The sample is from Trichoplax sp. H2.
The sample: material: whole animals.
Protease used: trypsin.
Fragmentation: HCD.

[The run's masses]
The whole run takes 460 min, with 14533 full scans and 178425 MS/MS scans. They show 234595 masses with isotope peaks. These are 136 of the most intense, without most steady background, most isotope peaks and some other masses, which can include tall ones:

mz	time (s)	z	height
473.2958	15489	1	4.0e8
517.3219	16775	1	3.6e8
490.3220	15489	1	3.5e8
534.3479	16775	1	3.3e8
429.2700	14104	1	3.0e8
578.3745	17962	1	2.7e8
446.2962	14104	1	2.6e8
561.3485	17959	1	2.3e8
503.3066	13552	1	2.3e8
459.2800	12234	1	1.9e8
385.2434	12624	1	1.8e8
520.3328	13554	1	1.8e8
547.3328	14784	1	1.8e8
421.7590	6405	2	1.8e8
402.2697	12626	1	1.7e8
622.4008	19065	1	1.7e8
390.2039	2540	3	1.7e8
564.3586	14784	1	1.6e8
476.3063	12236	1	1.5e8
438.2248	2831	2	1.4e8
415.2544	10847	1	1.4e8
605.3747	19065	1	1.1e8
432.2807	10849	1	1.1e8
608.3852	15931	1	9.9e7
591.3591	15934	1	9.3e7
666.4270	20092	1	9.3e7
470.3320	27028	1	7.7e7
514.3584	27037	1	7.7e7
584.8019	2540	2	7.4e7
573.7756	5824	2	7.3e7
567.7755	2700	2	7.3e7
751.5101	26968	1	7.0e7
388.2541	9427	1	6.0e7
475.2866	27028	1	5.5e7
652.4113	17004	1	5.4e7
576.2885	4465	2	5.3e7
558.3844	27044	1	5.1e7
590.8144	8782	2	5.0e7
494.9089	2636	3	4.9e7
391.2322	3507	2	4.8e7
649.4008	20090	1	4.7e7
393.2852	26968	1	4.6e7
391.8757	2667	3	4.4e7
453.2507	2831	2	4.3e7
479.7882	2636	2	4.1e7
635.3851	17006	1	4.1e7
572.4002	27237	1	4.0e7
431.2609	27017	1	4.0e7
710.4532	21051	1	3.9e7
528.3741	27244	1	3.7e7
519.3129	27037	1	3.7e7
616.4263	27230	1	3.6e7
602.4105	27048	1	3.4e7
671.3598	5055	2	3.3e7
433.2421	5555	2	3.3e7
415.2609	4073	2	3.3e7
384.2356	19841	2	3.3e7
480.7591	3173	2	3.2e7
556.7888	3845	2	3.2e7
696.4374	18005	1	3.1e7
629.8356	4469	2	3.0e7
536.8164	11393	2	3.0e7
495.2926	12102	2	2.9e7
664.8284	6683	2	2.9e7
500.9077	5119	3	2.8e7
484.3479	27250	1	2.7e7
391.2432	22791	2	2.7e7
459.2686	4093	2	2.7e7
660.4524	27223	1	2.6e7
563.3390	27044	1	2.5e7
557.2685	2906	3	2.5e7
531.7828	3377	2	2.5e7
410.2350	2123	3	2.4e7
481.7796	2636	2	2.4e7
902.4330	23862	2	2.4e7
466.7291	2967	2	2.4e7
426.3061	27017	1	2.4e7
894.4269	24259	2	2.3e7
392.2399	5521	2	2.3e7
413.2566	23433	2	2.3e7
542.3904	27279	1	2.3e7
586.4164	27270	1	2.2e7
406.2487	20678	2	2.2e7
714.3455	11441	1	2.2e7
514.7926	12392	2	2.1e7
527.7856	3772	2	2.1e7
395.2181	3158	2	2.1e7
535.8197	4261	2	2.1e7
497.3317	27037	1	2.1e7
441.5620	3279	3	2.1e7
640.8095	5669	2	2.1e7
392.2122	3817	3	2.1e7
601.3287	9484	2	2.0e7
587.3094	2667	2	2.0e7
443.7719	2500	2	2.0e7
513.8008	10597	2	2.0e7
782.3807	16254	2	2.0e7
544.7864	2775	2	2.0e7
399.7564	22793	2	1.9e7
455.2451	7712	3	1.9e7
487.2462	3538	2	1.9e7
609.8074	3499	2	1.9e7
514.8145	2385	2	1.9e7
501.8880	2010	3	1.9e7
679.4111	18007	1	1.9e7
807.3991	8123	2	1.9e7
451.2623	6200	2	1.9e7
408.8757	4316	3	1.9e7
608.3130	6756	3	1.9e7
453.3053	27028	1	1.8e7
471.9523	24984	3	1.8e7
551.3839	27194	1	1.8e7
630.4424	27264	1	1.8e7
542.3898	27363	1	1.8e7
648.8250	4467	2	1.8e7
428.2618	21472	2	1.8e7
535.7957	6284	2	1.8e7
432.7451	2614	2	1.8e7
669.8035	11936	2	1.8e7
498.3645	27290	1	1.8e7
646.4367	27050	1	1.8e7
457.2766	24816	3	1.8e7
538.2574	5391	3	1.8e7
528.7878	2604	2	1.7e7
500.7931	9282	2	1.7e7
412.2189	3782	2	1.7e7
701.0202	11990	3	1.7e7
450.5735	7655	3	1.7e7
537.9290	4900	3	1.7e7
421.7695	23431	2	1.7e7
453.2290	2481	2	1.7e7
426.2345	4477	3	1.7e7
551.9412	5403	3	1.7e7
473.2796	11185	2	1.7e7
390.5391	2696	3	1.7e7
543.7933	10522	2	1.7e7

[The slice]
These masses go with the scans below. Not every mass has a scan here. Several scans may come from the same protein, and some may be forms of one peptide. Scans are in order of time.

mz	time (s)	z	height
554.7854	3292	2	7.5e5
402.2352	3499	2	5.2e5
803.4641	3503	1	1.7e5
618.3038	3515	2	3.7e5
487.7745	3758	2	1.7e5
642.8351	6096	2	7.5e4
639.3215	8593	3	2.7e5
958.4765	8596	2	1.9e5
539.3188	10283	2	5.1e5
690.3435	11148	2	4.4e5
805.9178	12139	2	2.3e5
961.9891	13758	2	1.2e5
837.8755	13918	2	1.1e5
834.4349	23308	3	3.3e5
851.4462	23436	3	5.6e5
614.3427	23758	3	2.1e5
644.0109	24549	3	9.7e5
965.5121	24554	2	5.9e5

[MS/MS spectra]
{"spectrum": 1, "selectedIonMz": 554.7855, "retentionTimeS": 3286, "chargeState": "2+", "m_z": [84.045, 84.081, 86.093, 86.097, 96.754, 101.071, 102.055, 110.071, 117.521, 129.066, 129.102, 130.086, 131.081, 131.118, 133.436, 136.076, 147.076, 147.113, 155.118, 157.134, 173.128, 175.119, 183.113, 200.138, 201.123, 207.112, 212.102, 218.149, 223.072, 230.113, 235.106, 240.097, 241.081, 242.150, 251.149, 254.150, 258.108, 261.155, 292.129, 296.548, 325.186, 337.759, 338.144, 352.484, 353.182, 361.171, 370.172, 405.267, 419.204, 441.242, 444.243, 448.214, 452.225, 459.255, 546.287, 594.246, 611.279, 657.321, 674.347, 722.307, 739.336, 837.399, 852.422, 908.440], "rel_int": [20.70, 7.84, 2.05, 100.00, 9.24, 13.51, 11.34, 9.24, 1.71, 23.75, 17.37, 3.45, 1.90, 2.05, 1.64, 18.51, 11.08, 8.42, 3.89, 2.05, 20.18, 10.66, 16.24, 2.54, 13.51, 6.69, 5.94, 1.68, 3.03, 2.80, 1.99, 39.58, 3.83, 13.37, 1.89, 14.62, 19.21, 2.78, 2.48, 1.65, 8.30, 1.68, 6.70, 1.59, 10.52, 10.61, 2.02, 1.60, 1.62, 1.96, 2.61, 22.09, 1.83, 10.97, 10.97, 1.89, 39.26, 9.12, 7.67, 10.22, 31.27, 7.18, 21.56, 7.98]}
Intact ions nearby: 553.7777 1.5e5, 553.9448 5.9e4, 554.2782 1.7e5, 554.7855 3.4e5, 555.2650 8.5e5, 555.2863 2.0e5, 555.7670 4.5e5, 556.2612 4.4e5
Putative peptide: LSAYQSPTNK (confident, 99%)
Source protein: Sec16 Sec23-binding domain-containing protein (TRIADDRAFT_64202, B3S631, Trichoplax adhaerens)
What each peak is: {"84.045": "Imm-Q-NH3", "84.081": "Imm-K-NH3", "86.097": "Imm-L/I", "101.071": "Imm-Q", "129.102": "y(1)-H2O", "130.086": "y(1)-NH3", "136.076": "Imm-Y", "147.113": "y(1)", "173.128": "a(2)", "183.113": "b(2)-H2O", "201.123": "b(2)", "254.150": "b(3)-H2O", "261.155": "y(2)", "419.204": "y(7)^2", "441.242": "y(4)-H2O", "459.255": "y(4)", "546.287": "y(5)", "657.321": "y(6)-NH3", "674.347": "y(6)", "837.399": "y(7)", "908.440": "y(8)"}
Probably mixed in: EQIQYSGER, charge 2, m/z 555.26; its peaks: y(1) 175.119, b(2) 258.108, y(4) 448.214, y(5) 611.279, y(6) 739.336, y(7) 852.422

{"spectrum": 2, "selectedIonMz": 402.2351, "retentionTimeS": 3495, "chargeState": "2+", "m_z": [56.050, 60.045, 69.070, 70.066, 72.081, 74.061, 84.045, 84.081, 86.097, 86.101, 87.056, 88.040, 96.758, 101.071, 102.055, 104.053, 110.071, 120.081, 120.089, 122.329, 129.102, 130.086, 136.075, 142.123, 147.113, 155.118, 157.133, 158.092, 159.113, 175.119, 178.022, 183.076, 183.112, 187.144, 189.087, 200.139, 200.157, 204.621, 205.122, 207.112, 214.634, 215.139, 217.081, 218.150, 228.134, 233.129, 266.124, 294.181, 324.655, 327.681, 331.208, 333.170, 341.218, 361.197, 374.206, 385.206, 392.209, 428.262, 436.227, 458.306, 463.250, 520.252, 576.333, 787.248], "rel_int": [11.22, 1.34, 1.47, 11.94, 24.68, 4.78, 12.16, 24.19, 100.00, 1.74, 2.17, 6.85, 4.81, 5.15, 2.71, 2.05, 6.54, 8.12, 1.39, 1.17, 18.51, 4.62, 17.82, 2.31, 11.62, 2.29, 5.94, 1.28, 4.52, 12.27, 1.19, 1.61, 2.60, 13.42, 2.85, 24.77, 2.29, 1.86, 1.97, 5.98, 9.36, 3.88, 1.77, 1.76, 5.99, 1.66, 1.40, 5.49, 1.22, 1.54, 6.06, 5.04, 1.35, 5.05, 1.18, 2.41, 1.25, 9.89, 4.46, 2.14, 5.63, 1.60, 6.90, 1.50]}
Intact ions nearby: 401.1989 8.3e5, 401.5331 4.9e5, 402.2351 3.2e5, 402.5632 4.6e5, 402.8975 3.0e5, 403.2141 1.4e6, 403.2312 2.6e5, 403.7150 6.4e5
Putative peptide: NLLASSAK (confident, 98%)
Source protein: Sec16 Sec23-binding domain-containing protein (TRIADDRAFT_64202, B3S631, Trichoplax adhaerens)
What each peak is: {"60.045": "Imm-S", "84.081": "Imm-K-NH3", "86.097": "Imm-L/I", "87.056": "a(1)", "129.102": "y(1)-H2O", "130.086": "y(1)-NH3", "147.113": "y(1)", "200.139": "a(2)", "218.150": "y(2)", "228.134": "b(2)", "341.218": "b(3)", "374.206": "y(4)-H2O", "392.209": "y(4)", "463.250": "y(5)", "576.333": "y(6)"}

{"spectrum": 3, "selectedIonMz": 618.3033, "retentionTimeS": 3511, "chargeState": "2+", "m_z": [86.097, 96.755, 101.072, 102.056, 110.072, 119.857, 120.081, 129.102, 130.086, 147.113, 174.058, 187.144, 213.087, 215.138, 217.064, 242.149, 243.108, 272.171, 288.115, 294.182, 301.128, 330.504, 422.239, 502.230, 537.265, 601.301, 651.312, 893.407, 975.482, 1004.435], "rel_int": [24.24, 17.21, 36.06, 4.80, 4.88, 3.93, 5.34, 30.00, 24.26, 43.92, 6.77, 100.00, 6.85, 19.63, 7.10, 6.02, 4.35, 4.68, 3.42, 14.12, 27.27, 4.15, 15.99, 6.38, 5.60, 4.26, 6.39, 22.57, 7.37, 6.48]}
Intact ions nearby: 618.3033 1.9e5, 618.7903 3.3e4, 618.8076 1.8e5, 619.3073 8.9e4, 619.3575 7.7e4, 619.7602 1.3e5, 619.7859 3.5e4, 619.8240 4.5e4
Putative peptide: TLQNQNDGAFK (confident, 99%)
Source protein: Sec16 Sec23-binding domain-containing protein (TRIADDRAFT_64202, B3S631, Trichoplax adhaerens)
What each peak is: {"86.097": "Imm-L/I", "101.072": "Imm-Q", "120.081": "Imm-F", "129.102": "y(1)-H2O", "130.086": "y(1)-NH3", "147.113": "y(1)", "187.144": "a(2)", "215.138": "b(2)", "242.149": "internal LQ", "243.108": "internal QN", "294.182": "y(2)", "422.239": "y(4)", "502.230": "y(9)-H2O^2", "537.265": "y(5)", "651.312": "y(6)", "893.407": "y(8)", "1004.435": "y(9)-NH3"}

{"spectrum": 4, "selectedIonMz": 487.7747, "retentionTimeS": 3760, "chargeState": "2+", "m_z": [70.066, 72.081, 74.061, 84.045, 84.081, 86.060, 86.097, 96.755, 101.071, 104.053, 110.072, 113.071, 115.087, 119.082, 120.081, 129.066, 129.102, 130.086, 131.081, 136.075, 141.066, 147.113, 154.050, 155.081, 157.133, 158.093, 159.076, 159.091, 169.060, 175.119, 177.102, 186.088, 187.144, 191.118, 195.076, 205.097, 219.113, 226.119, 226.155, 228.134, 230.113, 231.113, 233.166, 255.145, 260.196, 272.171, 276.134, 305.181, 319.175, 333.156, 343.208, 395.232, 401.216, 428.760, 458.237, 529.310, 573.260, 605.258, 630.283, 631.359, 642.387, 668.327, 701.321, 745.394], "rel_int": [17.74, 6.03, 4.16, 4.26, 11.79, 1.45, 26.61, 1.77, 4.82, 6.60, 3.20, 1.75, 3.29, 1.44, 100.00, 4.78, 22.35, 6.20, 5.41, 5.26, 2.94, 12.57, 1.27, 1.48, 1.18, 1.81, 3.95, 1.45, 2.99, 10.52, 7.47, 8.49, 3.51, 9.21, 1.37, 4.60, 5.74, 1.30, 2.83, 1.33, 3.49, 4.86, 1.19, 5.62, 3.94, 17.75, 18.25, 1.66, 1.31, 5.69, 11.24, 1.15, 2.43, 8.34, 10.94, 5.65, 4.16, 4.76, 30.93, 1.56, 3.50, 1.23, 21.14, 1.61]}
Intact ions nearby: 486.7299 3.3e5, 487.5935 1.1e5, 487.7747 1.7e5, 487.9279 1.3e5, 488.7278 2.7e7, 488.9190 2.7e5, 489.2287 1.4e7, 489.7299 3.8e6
Putative peptide: ANFLKEPR (confident, 99%)
Source protein: Sec16 Sec23-binding domain-containing protein (TRIADDRAFT_64202, B3S631, Trichoplax adhaerens)
What each peak is: {"70.066": "Imm-P", "84.045": "Imm-E-H2O", "84.081": "Imm-K-NH3", "86.097": "Imm-L/I", "120.081": "Imm-F", "158.093": "a(2)", "169.060": "b(2)-NH3", "175.119": "y(1)", "186.088": "b(2)", "255.145": "y(2)-NH3", "272.171": "y(2)", "333.156": "b(3)", "395.232": "y(6)^2", "401.216": "y(3)", "529.310": "y(4)", "642.387": "y(5)"}

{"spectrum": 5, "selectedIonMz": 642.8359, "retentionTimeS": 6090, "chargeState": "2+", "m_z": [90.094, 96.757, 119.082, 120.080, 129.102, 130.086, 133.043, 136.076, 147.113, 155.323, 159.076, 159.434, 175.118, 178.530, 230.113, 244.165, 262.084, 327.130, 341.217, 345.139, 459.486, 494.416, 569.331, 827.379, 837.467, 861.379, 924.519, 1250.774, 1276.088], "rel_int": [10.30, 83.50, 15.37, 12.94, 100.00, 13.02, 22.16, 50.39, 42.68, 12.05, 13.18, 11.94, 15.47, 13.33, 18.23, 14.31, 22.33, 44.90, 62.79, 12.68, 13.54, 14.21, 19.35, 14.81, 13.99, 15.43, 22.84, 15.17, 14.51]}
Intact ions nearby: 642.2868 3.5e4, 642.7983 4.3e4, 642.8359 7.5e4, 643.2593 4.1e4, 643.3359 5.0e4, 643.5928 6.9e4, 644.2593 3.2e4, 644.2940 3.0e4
Putative peptide: NM[+15.9949]VSSPQIAPPK (confident, 99%)
Source protein: Sec16 Sec23-binding domain-containing protein (TRIADDRAFT_64202, B3S631, Trichoplax adhaerens)
What each peak is: {"129.102": "y(1)-H2O", "130.086": "y(1)-NH3", "147.113": "y(1)", "244.165": "y(2)", "262.084": "b(2)", "341.217": "y(3)", "924.519": "y(9)"}

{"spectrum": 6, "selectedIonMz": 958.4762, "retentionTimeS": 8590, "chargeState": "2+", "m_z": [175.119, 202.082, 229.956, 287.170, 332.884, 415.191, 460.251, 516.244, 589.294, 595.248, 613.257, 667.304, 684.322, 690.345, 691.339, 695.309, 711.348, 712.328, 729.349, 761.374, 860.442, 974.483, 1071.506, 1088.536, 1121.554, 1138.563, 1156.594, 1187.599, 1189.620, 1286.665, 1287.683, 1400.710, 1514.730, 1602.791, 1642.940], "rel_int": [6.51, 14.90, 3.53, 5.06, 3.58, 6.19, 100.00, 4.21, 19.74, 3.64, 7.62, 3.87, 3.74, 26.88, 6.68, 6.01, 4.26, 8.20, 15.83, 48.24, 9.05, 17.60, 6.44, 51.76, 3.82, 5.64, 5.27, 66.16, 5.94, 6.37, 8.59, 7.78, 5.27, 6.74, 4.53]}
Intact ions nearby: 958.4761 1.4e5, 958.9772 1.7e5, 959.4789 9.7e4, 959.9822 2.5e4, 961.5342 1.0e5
Putative peptide: SGGLSNNVVNNVATEPTSR (confident, 99%)
Source protein: Sec16 Sec23-binding domain-containing protein (TRIADDRAFT_64202, B3S631, Trichoplax adhaerens)
What each peak is: {"175.119": "y(1)", "202.082": "b(3)", "415.191": "internal SNNV", "460.251": "y(4)", "516.244": "b(6)", "589.294": "y(5)", "613.257": "b(7)-NH3", "690.345": "y(6)", "711.348": "b(8)-H2O", "712.328": "b(8)-NH3", "729.349": "b(8)", "761.374": "y(7)", "860.442": "y(8)", "974.483": "y(9)", "1071.506": "y(10)-NH3", "1088.536": "y(10)", "1138.563": "b(12)-NH3", "1187.599": "y(11)", "1286.665": "y(12)", "1400.710": "y(13)", "1514.730": "y(14)"}

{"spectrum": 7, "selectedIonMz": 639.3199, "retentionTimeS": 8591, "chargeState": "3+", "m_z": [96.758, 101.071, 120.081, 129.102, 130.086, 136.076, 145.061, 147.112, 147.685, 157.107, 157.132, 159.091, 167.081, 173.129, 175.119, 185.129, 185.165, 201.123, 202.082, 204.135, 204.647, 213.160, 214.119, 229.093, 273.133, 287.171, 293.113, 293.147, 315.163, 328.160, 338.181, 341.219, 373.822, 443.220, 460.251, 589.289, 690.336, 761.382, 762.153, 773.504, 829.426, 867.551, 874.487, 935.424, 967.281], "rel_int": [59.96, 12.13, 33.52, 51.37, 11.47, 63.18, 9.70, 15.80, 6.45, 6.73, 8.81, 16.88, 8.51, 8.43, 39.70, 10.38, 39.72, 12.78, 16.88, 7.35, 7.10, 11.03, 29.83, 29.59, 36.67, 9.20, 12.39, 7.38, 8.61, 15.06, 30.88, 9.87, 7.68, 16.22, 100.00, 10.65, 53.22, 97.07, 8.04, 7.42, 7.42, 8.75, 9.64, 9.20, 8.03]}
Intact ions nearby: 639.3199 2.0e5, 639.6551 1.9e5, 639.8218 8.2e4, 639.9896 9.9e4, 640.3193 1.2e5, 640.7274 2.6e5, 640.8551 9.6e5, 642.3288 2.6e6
Same neutral mass as scan 6, in a different charge state and at about the same time. Recurring here: scan 6's b(3), y(1), y(4), y(5), y(6) and y(7).
Putative peptide: SGGLSNNVVNNVATEPTSR (probable, 90%)
Source protein: Sec16 Sec23-binding domain-containing protein (TRIADDRAFT_64202, B3S631, Trichoplax adhaerens)
What each peak is: {"145.061": "b(2)", "157.107": "y(1)-H2O", "175.119": "y(1)", "202.082": "b(3)", "287.171": "a(4)", "315.163": "b(4)", "328.160": "internal NNV", "443.220": "y(4)-NH3", "460.251": "y(4)", "589.289": "y(5)", "690.336": "y(6)", "761.382": "y(7)"}

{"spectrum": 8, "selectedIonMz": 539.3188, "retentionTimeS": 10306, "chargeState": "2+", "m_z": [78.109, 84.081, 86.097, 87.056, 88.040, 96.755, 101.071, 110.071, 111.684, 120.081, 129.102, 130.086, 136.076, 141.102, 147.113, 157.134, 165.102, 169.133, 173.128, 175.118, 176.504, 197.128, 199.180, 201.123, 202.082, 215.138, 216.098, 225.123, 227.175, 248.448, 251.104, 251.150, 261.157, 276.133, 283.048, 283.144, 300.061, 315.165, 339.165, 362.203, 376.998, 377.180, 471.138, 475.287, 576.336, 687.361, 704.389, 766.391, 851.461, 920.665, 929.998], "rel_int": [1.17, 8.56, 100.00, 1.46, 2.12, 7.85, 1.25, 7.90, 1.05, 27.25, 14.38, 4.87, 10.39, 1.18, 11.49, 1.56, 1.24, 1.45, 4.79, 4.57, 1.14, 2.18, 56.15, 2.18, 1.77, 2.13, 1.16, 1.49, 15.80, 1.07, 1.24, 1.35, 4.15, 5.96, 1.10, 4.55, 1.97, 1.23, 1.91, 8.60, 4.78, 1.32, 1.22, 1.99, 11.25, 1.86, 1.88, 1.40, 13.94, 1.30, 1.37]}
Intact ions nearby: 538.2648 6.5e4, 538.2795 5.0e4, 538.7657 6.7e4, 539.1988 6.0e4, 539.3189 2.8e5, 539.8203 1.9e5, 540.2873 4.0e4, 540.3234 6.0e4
Putative peptide: LIFQTITNK (confident, 99%)
Source protein: AAA+ ATPase domain-containing protein (TRIADDRAFT_50249, B3RW83, Trichoplax adhaerens)
What each peak is: {"84.081": "Imm-K-NH3", "86.097": "Imm-L/I", "87.056": "Imm-N", "101.071": "Imm-Q", "120.081": "Imm-F", "129.102": "y(1)-H2O", "130.086": "y(1)-NH3", "147.113": "y(1)", "197.128": "internal TI-H2O", "199.180": "a(2)", "215.138": "internal TI", "216.098": "internal TN", "227.175": "b(2)", "261.157": "y(2)", "276.133": "internal FQ", "362.203": "y(3)", "377.180": "internal FQT", "475.287": "y(4)", "576.336": "y(5)", "687.361": "y(6)-NH3", "704.389": "y(6)", "851.461": "y(7)"}

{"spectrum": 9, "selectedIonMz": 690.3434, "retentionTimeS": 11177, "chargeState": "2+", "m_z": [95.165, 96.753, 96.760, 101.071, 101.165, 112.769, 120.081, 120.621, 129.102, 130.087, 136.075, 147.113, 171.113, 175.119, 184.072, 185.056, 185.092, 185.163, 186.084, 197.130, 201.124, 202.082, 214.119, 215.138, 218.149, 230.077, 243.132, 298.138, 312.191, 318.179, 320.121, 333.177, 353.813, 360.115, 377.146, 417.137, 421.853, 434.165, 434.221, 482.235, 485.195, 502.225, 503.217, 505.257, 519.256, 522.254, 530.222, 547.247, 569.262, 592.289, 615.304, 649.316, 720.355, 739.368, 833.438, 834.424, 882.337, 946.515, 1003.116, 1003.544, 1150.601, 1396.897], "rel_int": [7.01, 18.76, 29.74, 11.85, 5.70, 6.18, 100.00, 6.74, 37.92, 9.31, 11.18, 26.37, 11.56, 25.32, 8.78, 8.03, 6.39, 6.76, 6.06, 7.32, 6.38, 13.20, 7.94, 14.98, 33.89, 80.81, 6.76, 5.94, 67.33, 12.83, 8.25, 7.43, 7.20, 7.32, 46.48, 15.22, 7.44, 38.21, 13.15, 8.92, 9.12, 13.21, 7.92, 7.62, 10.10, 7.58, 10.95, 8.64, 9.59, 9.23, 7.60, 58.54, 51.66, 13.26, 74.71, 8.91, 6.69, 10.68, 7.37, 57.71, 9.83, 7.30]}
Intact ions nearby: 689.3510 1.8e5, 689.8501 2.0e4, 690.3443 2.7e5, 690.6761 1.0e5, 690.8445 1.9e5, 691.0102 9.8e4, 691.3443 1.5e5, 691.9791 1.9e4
Putative peptide: NDFGLLAGSATDAK (confident, 99%)
Source protein: Sec16 Sec23-binding domain-containing protein (TRIADDRAFT_64202, B3S631, Trichoplax adhaerens)
What each peak is: {"120.081": "Imm-F", "129.102": "y(1)-H2O", "130.087": "y(1)-NH3", "147.113": "y(1)", "171.113": "internal GL", "201.124": "y(2)-NH3", "202.082": "a(2)", "218.149": "y(2)", "230.077": "b(2)", "318.179": "internal FGL", "320.121": "internal DFG", "333.177": "y(3)", "360.115": "b(3)-NH3", "377.146": "b(3)", "417.137": "b(4)-NH3", "434.165": "b(4)", "434.221": "y(4)", "505.257": "y(5)", "519.256": "a(5)", "530.222": "b(5)-NH3", "547.247": "b(5)", "592.289": "y(6)", "649.316": "y(7)", "720.355": "y(8)", "833.438": "y(9)", "946.515": "y(10)", "1003.544": "y(11)", "1150.601": "y(12)"}

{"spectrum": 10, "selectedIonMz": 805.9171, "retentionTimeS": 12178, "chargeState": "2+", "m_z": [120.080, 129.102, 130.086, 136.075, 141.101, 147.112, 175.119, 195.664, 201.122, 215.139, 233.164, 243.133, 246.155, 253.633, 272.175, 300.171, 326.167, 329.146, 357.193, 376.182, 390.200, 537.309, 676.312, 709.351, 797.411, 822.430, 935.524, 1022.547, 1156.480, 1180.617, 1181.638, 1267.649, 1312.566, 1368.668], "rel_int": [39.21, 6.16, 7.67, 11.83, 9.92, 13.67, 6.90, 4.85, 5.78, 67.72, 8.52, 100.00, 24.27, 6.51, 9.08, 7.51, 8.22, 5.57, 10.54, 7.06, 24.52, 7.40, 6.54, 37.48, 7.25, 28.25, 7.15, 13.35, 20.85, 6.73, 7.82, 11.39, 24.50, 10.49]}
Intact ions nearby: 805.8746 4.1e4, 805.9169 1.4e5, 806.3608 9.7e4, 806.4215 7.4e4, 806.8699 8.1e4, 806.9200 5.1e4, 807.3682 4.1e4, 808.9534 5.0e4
Putative peptide: LETSSASIIGDNYLK (confident, 99%)
Source protein: Sec16 Sec23-binding domain-containing protein (TRIADDRAFT_64202, B3S631, Trichoplax adhaerens)
What each peak is: {"129.102": "y(1)-H2O", "130.086": "y(1)-NH3", "136.075": "Imm-Y", "147.112": "y(1)", "201.122": "internal SI", "215.139": "a(2)", "243.133": "b(2)", "326.167": "b(3)-H2O", "676.312": "b(7)", "709.351": "y(6)", "822.430": "y(7)", "935.524": "y(8)", "1022.547": "y(9)", "1180.617": "y(11)", "1267.649": "y(12)"}

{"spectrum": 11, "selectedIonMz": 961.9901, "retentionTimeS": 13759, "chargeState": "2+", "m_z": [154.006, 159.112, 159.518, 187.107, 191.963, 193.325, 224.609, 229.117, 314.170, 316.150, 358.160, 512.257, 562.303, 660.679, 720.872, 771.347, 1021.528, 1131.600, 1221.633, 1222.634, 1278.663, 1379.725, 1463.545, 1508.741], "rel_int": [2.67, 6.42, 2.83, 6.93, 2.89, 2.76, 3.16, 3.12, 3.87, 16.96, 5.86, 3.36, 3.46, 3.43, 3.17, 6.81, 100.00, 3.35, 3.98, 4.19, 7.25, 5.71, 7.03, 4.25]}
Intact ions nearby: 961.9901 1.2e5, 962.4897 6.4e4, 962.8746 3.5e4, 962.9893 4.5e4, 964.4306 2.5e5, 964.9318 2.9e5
Putative peptide: SVEVETGSIPGFSANSTLK (probable, 90%)
Source protein: Sec16 Sec23-binding domain-containing protein (TRIADDRAFT_64202, B3S631, Trichoplax adhaerens)
What each peak is: {"159.112": "a(2)", "187.107": "b(2)", "229.117": "internal VE", "316.150": "b(3)", "358.160": "internal EVE", "771.347": "b(8)-H2O", "1021.528": "y(10)", "1221.633": "y(12)", "1222.634": "y(12) isotope", "1278.663": "y(13)", "1379.725": "y(14)", "1508.741": "y(15)"}

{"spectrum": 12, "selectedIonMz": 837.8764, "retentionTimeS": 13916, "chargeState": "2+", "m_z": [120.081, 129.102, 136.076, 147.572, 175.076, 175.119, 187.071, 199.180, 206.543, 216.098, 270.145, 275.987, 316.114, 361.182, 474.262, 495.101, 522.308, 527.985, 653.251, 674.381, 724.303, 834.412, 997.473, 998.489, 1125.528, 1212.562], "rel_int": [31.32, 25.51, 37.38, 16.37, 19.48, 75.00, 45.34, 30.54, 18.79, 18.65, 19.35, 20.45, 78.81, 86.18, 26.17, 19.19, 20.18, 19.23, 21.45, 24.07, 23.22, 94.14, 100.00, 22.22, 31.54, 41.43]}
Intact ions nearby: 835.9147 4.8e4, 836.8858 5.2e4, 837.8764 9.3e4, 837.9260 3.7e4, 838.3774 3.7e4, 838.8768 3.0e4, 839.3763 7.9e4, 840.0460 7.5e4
Putative peptide: ADEFSQYC[+57.0215]SILGER (confident, 99%)
Source protein: Sec16 Sec23-binding domain-containing protein (TRIADDRAFT_64202, B3S631, Trichoplax adhaerens)
What each peak is: {"120.081": "Imm-F", "136.076": "Imm-Y", "175.119": "y(1)", "187.071": "b(2)", "216.098": "internal SQ", "316.114": "b(3)", "361.182": "y(3)", "474.262": "y(4)", "674.381": "y(6)", "834.412": "y(7)", "997.473": "y(8)", "1125.528": "y(9)", "1212.562": "y(10)"}

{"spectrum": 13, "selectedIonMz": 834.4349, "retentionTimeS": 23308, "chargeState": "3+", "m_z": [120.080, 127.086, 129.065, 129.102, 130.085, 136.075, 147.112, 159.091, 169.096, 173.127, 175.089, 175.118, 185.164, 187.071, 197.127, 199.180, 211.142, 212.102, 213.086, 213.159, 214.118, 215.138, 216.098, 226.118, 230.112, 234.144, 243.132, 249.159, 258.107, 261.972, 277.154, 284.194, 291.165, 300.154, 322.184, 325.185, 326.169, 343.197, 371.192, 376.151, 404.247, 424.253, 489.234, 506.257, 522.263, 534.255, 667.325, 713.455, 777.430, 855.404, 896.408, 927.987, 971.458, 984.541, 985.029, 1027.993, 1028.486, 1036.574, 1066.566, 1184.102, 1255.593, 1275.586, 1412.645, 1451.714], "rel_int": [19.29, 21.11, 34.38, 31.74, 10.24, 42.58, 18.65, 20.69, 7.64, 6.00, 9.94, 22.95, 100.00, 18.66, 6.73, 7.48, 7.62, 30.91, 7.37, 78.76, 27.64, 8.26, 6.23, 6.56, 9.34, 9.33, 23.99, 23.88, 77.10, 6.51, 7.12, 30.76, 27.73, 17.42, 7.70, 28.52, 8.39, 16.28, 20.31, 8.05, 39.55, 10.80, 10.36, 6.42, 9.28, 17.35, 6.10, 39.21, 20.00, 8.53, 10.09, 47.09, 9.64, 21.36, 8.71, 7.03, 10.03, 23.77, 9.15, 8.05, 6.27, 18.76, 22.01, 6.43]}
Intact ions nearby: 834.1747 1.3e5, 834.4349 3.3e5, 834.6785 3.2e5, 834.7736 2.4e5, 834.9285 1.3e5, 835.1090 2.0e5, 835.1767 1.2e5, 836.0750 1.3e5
Putative peptide: AGELYIWDLNQVDRDPLVIGSK (probable, 90%)
Source protein: Sec16 Sec23-binding domain-containing protein (TRIADDRAFT_64202, B3S631, Trichoplax adhaerens)
What each peak is: {"129.065": "b(2)", "129.102": "y(1)-H2O", "130.085": "y(1)-NH3", "136.075": "Imm-Y", "147.112": "y(1)", "159.091": "Imm-W", "230.112": "a(3)", "234.144": "y(2)", "258.107": "b(3)", "291.165": "y(3)", "300.154": "internal GEL", "326.169": "internal DPL", "343.197": "a(4)", "371.192": "b(4)", "404.247": "y(4)", "506.257": "a(5)", "534.255": "b(5)", "713.455": "y(7)", "777.430": "y(14)^2", "927.987": "y(16)^2", "984.541": "y(17)^2"}

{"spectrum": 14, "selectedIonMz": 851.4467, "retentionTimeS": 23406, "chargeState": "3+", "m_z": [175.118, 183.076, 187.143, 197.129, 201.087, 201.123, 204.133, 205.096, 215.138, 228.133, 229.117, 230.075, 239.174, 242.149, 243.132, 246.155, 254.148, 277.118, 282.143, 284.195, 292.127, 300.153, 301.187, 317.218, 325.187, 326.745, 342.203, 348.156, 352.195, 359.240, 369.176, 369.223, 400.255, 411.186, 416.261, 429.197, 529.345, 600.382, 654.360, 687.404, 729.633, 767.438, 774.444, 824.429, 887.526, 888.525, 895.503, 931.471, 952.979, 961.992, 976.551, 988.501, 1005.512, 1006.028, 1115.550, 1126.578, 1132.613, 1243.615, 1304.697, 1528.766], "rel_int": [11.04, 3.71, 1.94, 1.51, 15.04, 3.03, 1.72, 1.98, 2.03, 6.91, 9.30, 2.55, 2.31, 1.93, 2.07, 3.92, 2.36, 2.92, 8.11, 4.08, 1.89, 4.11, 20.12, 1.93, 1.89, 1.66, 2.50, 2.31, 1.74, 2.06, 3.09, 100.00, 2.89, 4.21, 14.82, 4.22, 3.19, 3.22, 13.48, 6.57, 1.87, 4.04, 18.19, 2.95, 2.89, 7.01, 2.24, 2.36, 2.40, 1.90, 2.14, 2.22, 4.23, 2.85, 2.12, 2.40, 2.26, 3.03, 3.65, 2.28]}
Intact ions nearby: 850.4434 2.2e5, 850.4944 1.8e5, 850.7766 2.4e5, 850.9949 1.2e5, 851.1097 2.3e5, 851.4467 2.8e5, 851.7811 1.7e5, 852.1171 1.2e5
Putative peptide: EAVELPLTHFDLYQQIGIDPPR as its M+1 isotope (probable, 90%)
Source protein: AAA+ ATPase domain-containing protein (TRIADDRAFT_50249, B3RW83, Trichoplax adhaerens)
What each peak is: {"175.118": "y(1)", "183.076": "b(2)-H2O", "187.143": "internal LT-CO", "197.129": "internal LT-H2O", "201.087": "b(2)", "201.123": "internal VE-CO", "215.138": "internal LT", "229.117": "internal VE", "242.149": "internal QI", "243.132": "internal EL", "282.143": "b(3)-H2O", "284.195": "internal IGI", "292.127": "internal YQ", "300.153": "b(3)", "342.203": "internal VEL", "352.195": "y(3)-NH3", "369.223": "y(3)", "411.186": "b(4)-H2O", "429.197": "b(4)", "654.360": "y(6)", "767.438": "y(7)", "895.503": "y(8)", "1005.512": "y(17)^2", "1126.578": "y(19)^2", "1528.766": "b(13)"}

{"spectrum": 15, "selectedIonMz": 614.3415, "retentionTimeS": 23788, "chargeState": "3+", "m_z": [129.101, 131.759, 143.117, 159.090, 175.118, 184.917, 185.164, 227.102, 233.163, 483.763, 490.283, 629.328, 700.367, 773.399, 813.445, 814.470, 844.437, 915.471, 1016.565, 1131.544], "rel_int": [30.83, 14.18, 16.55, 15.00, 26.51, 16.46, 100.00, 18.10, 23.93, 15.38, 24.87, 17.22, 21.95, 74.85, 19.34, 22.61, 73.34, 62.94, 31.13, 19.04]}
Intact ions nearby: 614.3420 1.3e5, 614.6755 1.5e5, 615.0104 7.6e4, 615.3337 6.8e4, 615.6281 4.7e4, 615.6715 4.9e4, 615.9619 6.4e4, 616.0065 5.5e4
Putative peptide: MAEAILLAIAAGPETLEK (probable, 90%)
Source protein: Sec16 Sec23-binding domain-containing protein (TRIADDRAFT_64202, B3S631, Trichoplax adhaerens)
What each peak is: {"129.101": "y(1)-H2O", "227.102": "internal PE", "490.283": "y(4)", "629.328": "b(6)", "773.399": "y(7)", "813.445": "b(8)", "844.437": "y(8)", "915.471": "y(9)"}

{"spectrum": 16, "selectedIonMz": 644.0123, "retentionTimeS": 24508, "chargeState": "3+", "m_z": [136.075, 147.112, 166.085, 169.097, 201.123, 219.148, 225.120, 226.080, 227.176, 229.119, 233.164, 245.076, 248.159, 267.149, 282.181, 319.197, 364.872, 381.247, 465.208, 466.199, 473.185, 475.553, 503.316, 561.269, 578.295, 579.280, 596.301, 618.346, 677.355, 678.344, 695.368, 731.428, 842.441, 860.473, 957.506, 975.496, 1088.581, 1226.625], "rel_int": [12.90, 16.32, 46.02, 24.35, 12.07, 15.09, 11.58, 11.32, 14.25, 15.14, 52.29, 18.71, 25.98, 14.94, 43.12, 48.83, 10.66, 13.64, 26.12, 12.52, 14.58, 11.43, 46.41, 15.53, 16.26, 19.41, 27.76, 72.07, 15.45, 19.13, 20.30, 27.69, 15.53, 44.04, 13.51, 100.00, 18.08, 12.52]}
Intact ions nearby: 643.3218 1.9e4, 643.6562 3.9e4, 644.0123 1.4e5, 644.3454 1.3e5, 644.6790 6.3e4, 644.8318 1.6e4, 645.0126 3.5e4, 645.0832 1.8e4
Putative peptide: ENAPAIVFIDEIDAIATK (confident, 99%)
Source protein: AAA+ ATPase domain-containing protein (TRIADDRAFT_50249, B3RW83, Trichoplax adhaerens)
What each peak is: {"147.112": "y(1)", "169.097": "internal AP", "201.123": "internal ID-CO", "226.080": "b(2)-H2O", "229.119": "internal ID", "245.076": "internal DE", "248.159": "y(2)", "282.181": "internal PAI", "319.197": "y(3)", "381.247": "internal PAIV", "465.208": "b(5)-H2O", "473.185": "internal DEID", "503.316": "y(5)", "578.295": "b(6)-H2O", "579.280": "b(6)-NH3", "596.301": "b(6)", "618.346": "y(6)", "677.355": "b(7)-H2O", "678.344": "b(7)-NH3", "695.368": "b(7)", "731.428": "y(7)", "842.441": "b(8)", "860.473": "y(8)", "975.496": "y(9)", "1088.581": "y(10)"}

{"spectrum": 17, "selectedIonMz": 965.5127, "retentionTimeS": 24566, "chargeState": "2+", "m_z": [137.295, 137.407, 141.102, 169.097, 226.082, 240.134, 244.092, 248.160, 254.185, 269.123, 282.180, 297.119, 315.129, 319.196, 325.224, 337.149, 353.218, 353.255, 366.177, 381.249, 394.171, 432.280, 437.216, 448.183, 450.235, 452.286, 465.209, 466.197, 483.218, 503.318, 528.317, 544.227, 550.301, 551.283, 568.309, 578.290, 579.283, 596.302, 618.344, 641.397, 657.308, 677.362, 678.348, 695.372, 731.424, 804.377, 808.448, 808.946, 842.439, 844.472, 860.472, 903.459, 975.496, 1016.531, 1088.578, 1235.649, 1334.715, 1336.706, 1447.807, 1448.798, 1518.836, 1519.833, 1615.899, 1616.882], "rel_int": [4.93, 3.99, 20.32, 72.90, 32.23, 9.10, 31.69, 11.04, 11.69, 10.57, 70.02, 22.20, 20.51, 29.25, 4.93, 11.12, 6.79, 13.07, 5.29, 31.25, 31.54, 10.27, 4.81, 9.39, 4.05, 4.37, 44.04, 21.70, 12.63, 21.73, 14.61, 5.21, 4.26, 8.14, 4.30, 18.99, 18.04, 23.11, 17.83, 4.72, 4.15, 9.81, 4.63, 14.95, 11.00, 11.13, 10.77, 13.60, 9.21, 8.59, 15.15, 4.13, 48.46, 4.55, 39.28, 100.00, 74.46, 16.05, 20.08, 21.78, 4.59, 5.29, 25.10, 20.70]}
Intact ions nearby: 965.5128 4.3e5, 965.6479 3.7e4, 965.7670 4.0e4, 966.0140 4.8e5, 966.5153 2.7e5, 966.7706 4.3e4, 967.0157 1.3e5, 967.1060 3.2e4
The same neutral mass as scan 16, at another charge. The peaks in common include scan 16's y(2), y(3), y(5), y(6), y(7), y(8), y(9) and y(10).
Putative peptide: ENAPAIVFIDEIDAIATK (confident, 99%)
Source protein: AAA+ ATPase domain-containing protein (TRIADDRAFT_50249, B3RW83, Trichoplax adhaerens)
What each peak is: {"141.102": "internal AP-CO", "169.097": "internal AP", "226.082": "b(2)-H2O", "240.134": "internal APA", "244.092": "b(2)", "248.160": "y(2)", "282.180": "internal PAI", "297.119": "b(3)-H2O", "315.129": "b(3)", "319.196": "y(3)", "353.218": "internal APAI", "381.249": "internal PAIV", "394.171": "b(4)-H2O", "432.280": "y(4)", "465.209": "b(5)-H2O", "466.197": "b(5)-NH3", "483.218": "b(5)", "503.318": "y(5)", "528.317": "internal PAIVF", "568.309": "a(6)", "578.290": "b(6)-H2O", "596.302": "b(6)", "618.344": "y(6)", "641.397": "internal PAIVFI", "677.362": "b(7)-H2O", "678.348": "b(7)-NH3", "695.372": "b(7)", "731.424": "y(7)", "808.448": "y(15)^2", "808.946": "y(15)^2 isotope", "842.439": "b(8)", "860.472": "y(8)", "975.496": "y(9)", "1088.578": "y(10)", "1235.649": "y(11)", "1334.715": "y(12)", "1447.807": "y(13)", "1448.798": "y(13) isotope", "1518.836": "y(14)", "1519.833": "y(14) isotope", "1615.899": "y(15)"}

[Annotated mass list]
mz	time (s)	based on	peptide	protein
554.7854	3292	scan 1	LSAYQSPTNK	Sec16 Sec23-binding domain-containing protein (B3S631)
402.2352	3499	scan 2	NLLASSAK	Sec16 Sec23-binding domain-containing protein (B3S631)
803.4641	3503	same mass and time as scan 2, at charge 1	NLLASSAK	Sec16 Sec23-binding domain-containing protein (B3S631)
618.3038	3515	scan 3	TLQNQNDGAFK	Sec16 Sec23-binding domain-containing protein (B3S631)
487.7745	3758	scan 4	ANFLKEPR	Sec16 Sec23-binding domain-containing protein (B3S631)
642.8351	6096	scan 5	NM[+15.9949]VSSPQIAPPK	Sec16 Sec23-binding domain-containing protein (B3S631)
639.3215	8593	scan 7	SGGLSNNVVNNVATEPTSR	Sec16 Sec23-binding domain-containing protein (B3S631)
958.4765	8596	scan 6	SGGLSNNVVNNVATEPTSR	Sec16 Sec23-binding domain-containing protein (B3S631)
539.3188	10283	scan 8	LIFQTITNK	AAA+ ATPase domain-containing protein (B3RW83)
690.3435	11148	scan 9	NDFGLLAGSATDAK	Sec16 Sec23-binding domain-containing protein (B3S631)
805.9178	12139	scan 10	LETSSASIIGDNYLK	Sec16 Sec23-binding domain-containing protein (B3S631)
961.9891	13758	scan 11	SVEVETGSIPGFSANSTLK	Sec16 Sec23-binding domain-containing protein (B3S631)
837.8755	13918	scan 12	ADEFSQYC[+57.0215]SILGER	Sec16 Sec23-binding domain-containing protein (B3S631)
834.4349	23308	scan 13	AGELYIWDLNQVDRDPLVIGSK	Sec16 Sec23-binding domain-containing protein (B3S631)
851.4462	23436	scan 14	EAVELPLTHFDLYQQIGIDPPR as its M+1 isotope	AAA+ ATPase domain-containing protein (B3RW83)
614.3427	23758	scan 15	MAEAILLAIAAGPETLEK	Sec16 Sec23-binding domain-containing protein (B3S631)
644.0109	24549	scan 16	ENAPAIVFIDEIDAIATK	AAA+ ATPase domain-containing protein (B3RW83)
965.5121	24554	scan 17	ENAPAIVFIDEIDAIATK	AAA+ ATPase domain-containing protein (B3RW83)

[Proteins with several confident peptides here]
- Scans 1, 2, 3, 4, 5, 6, 7, 9, 10, 11, 12, 13 and 15: 12 peptides of Sec16 Sec23-binding domain-containing protein (TRIADDRAFT_64202, B3S631, Trichoplax adhaerens). These scans cover residues 25-38, 91-120, 336-343, 387-401, 466-483, 533-546, 603-621, 688-717 and 837-858 of its 978 residues.
- Scans 8, 14, 16 and 17: 3 peptides of AAA+ ATPase domain-containing protein (TRIADDRAFT_50249, B3RW83, Trichoplax adhaerens). These scans cover residues 153-174, 230-247 and 317-325 of its 392 residues.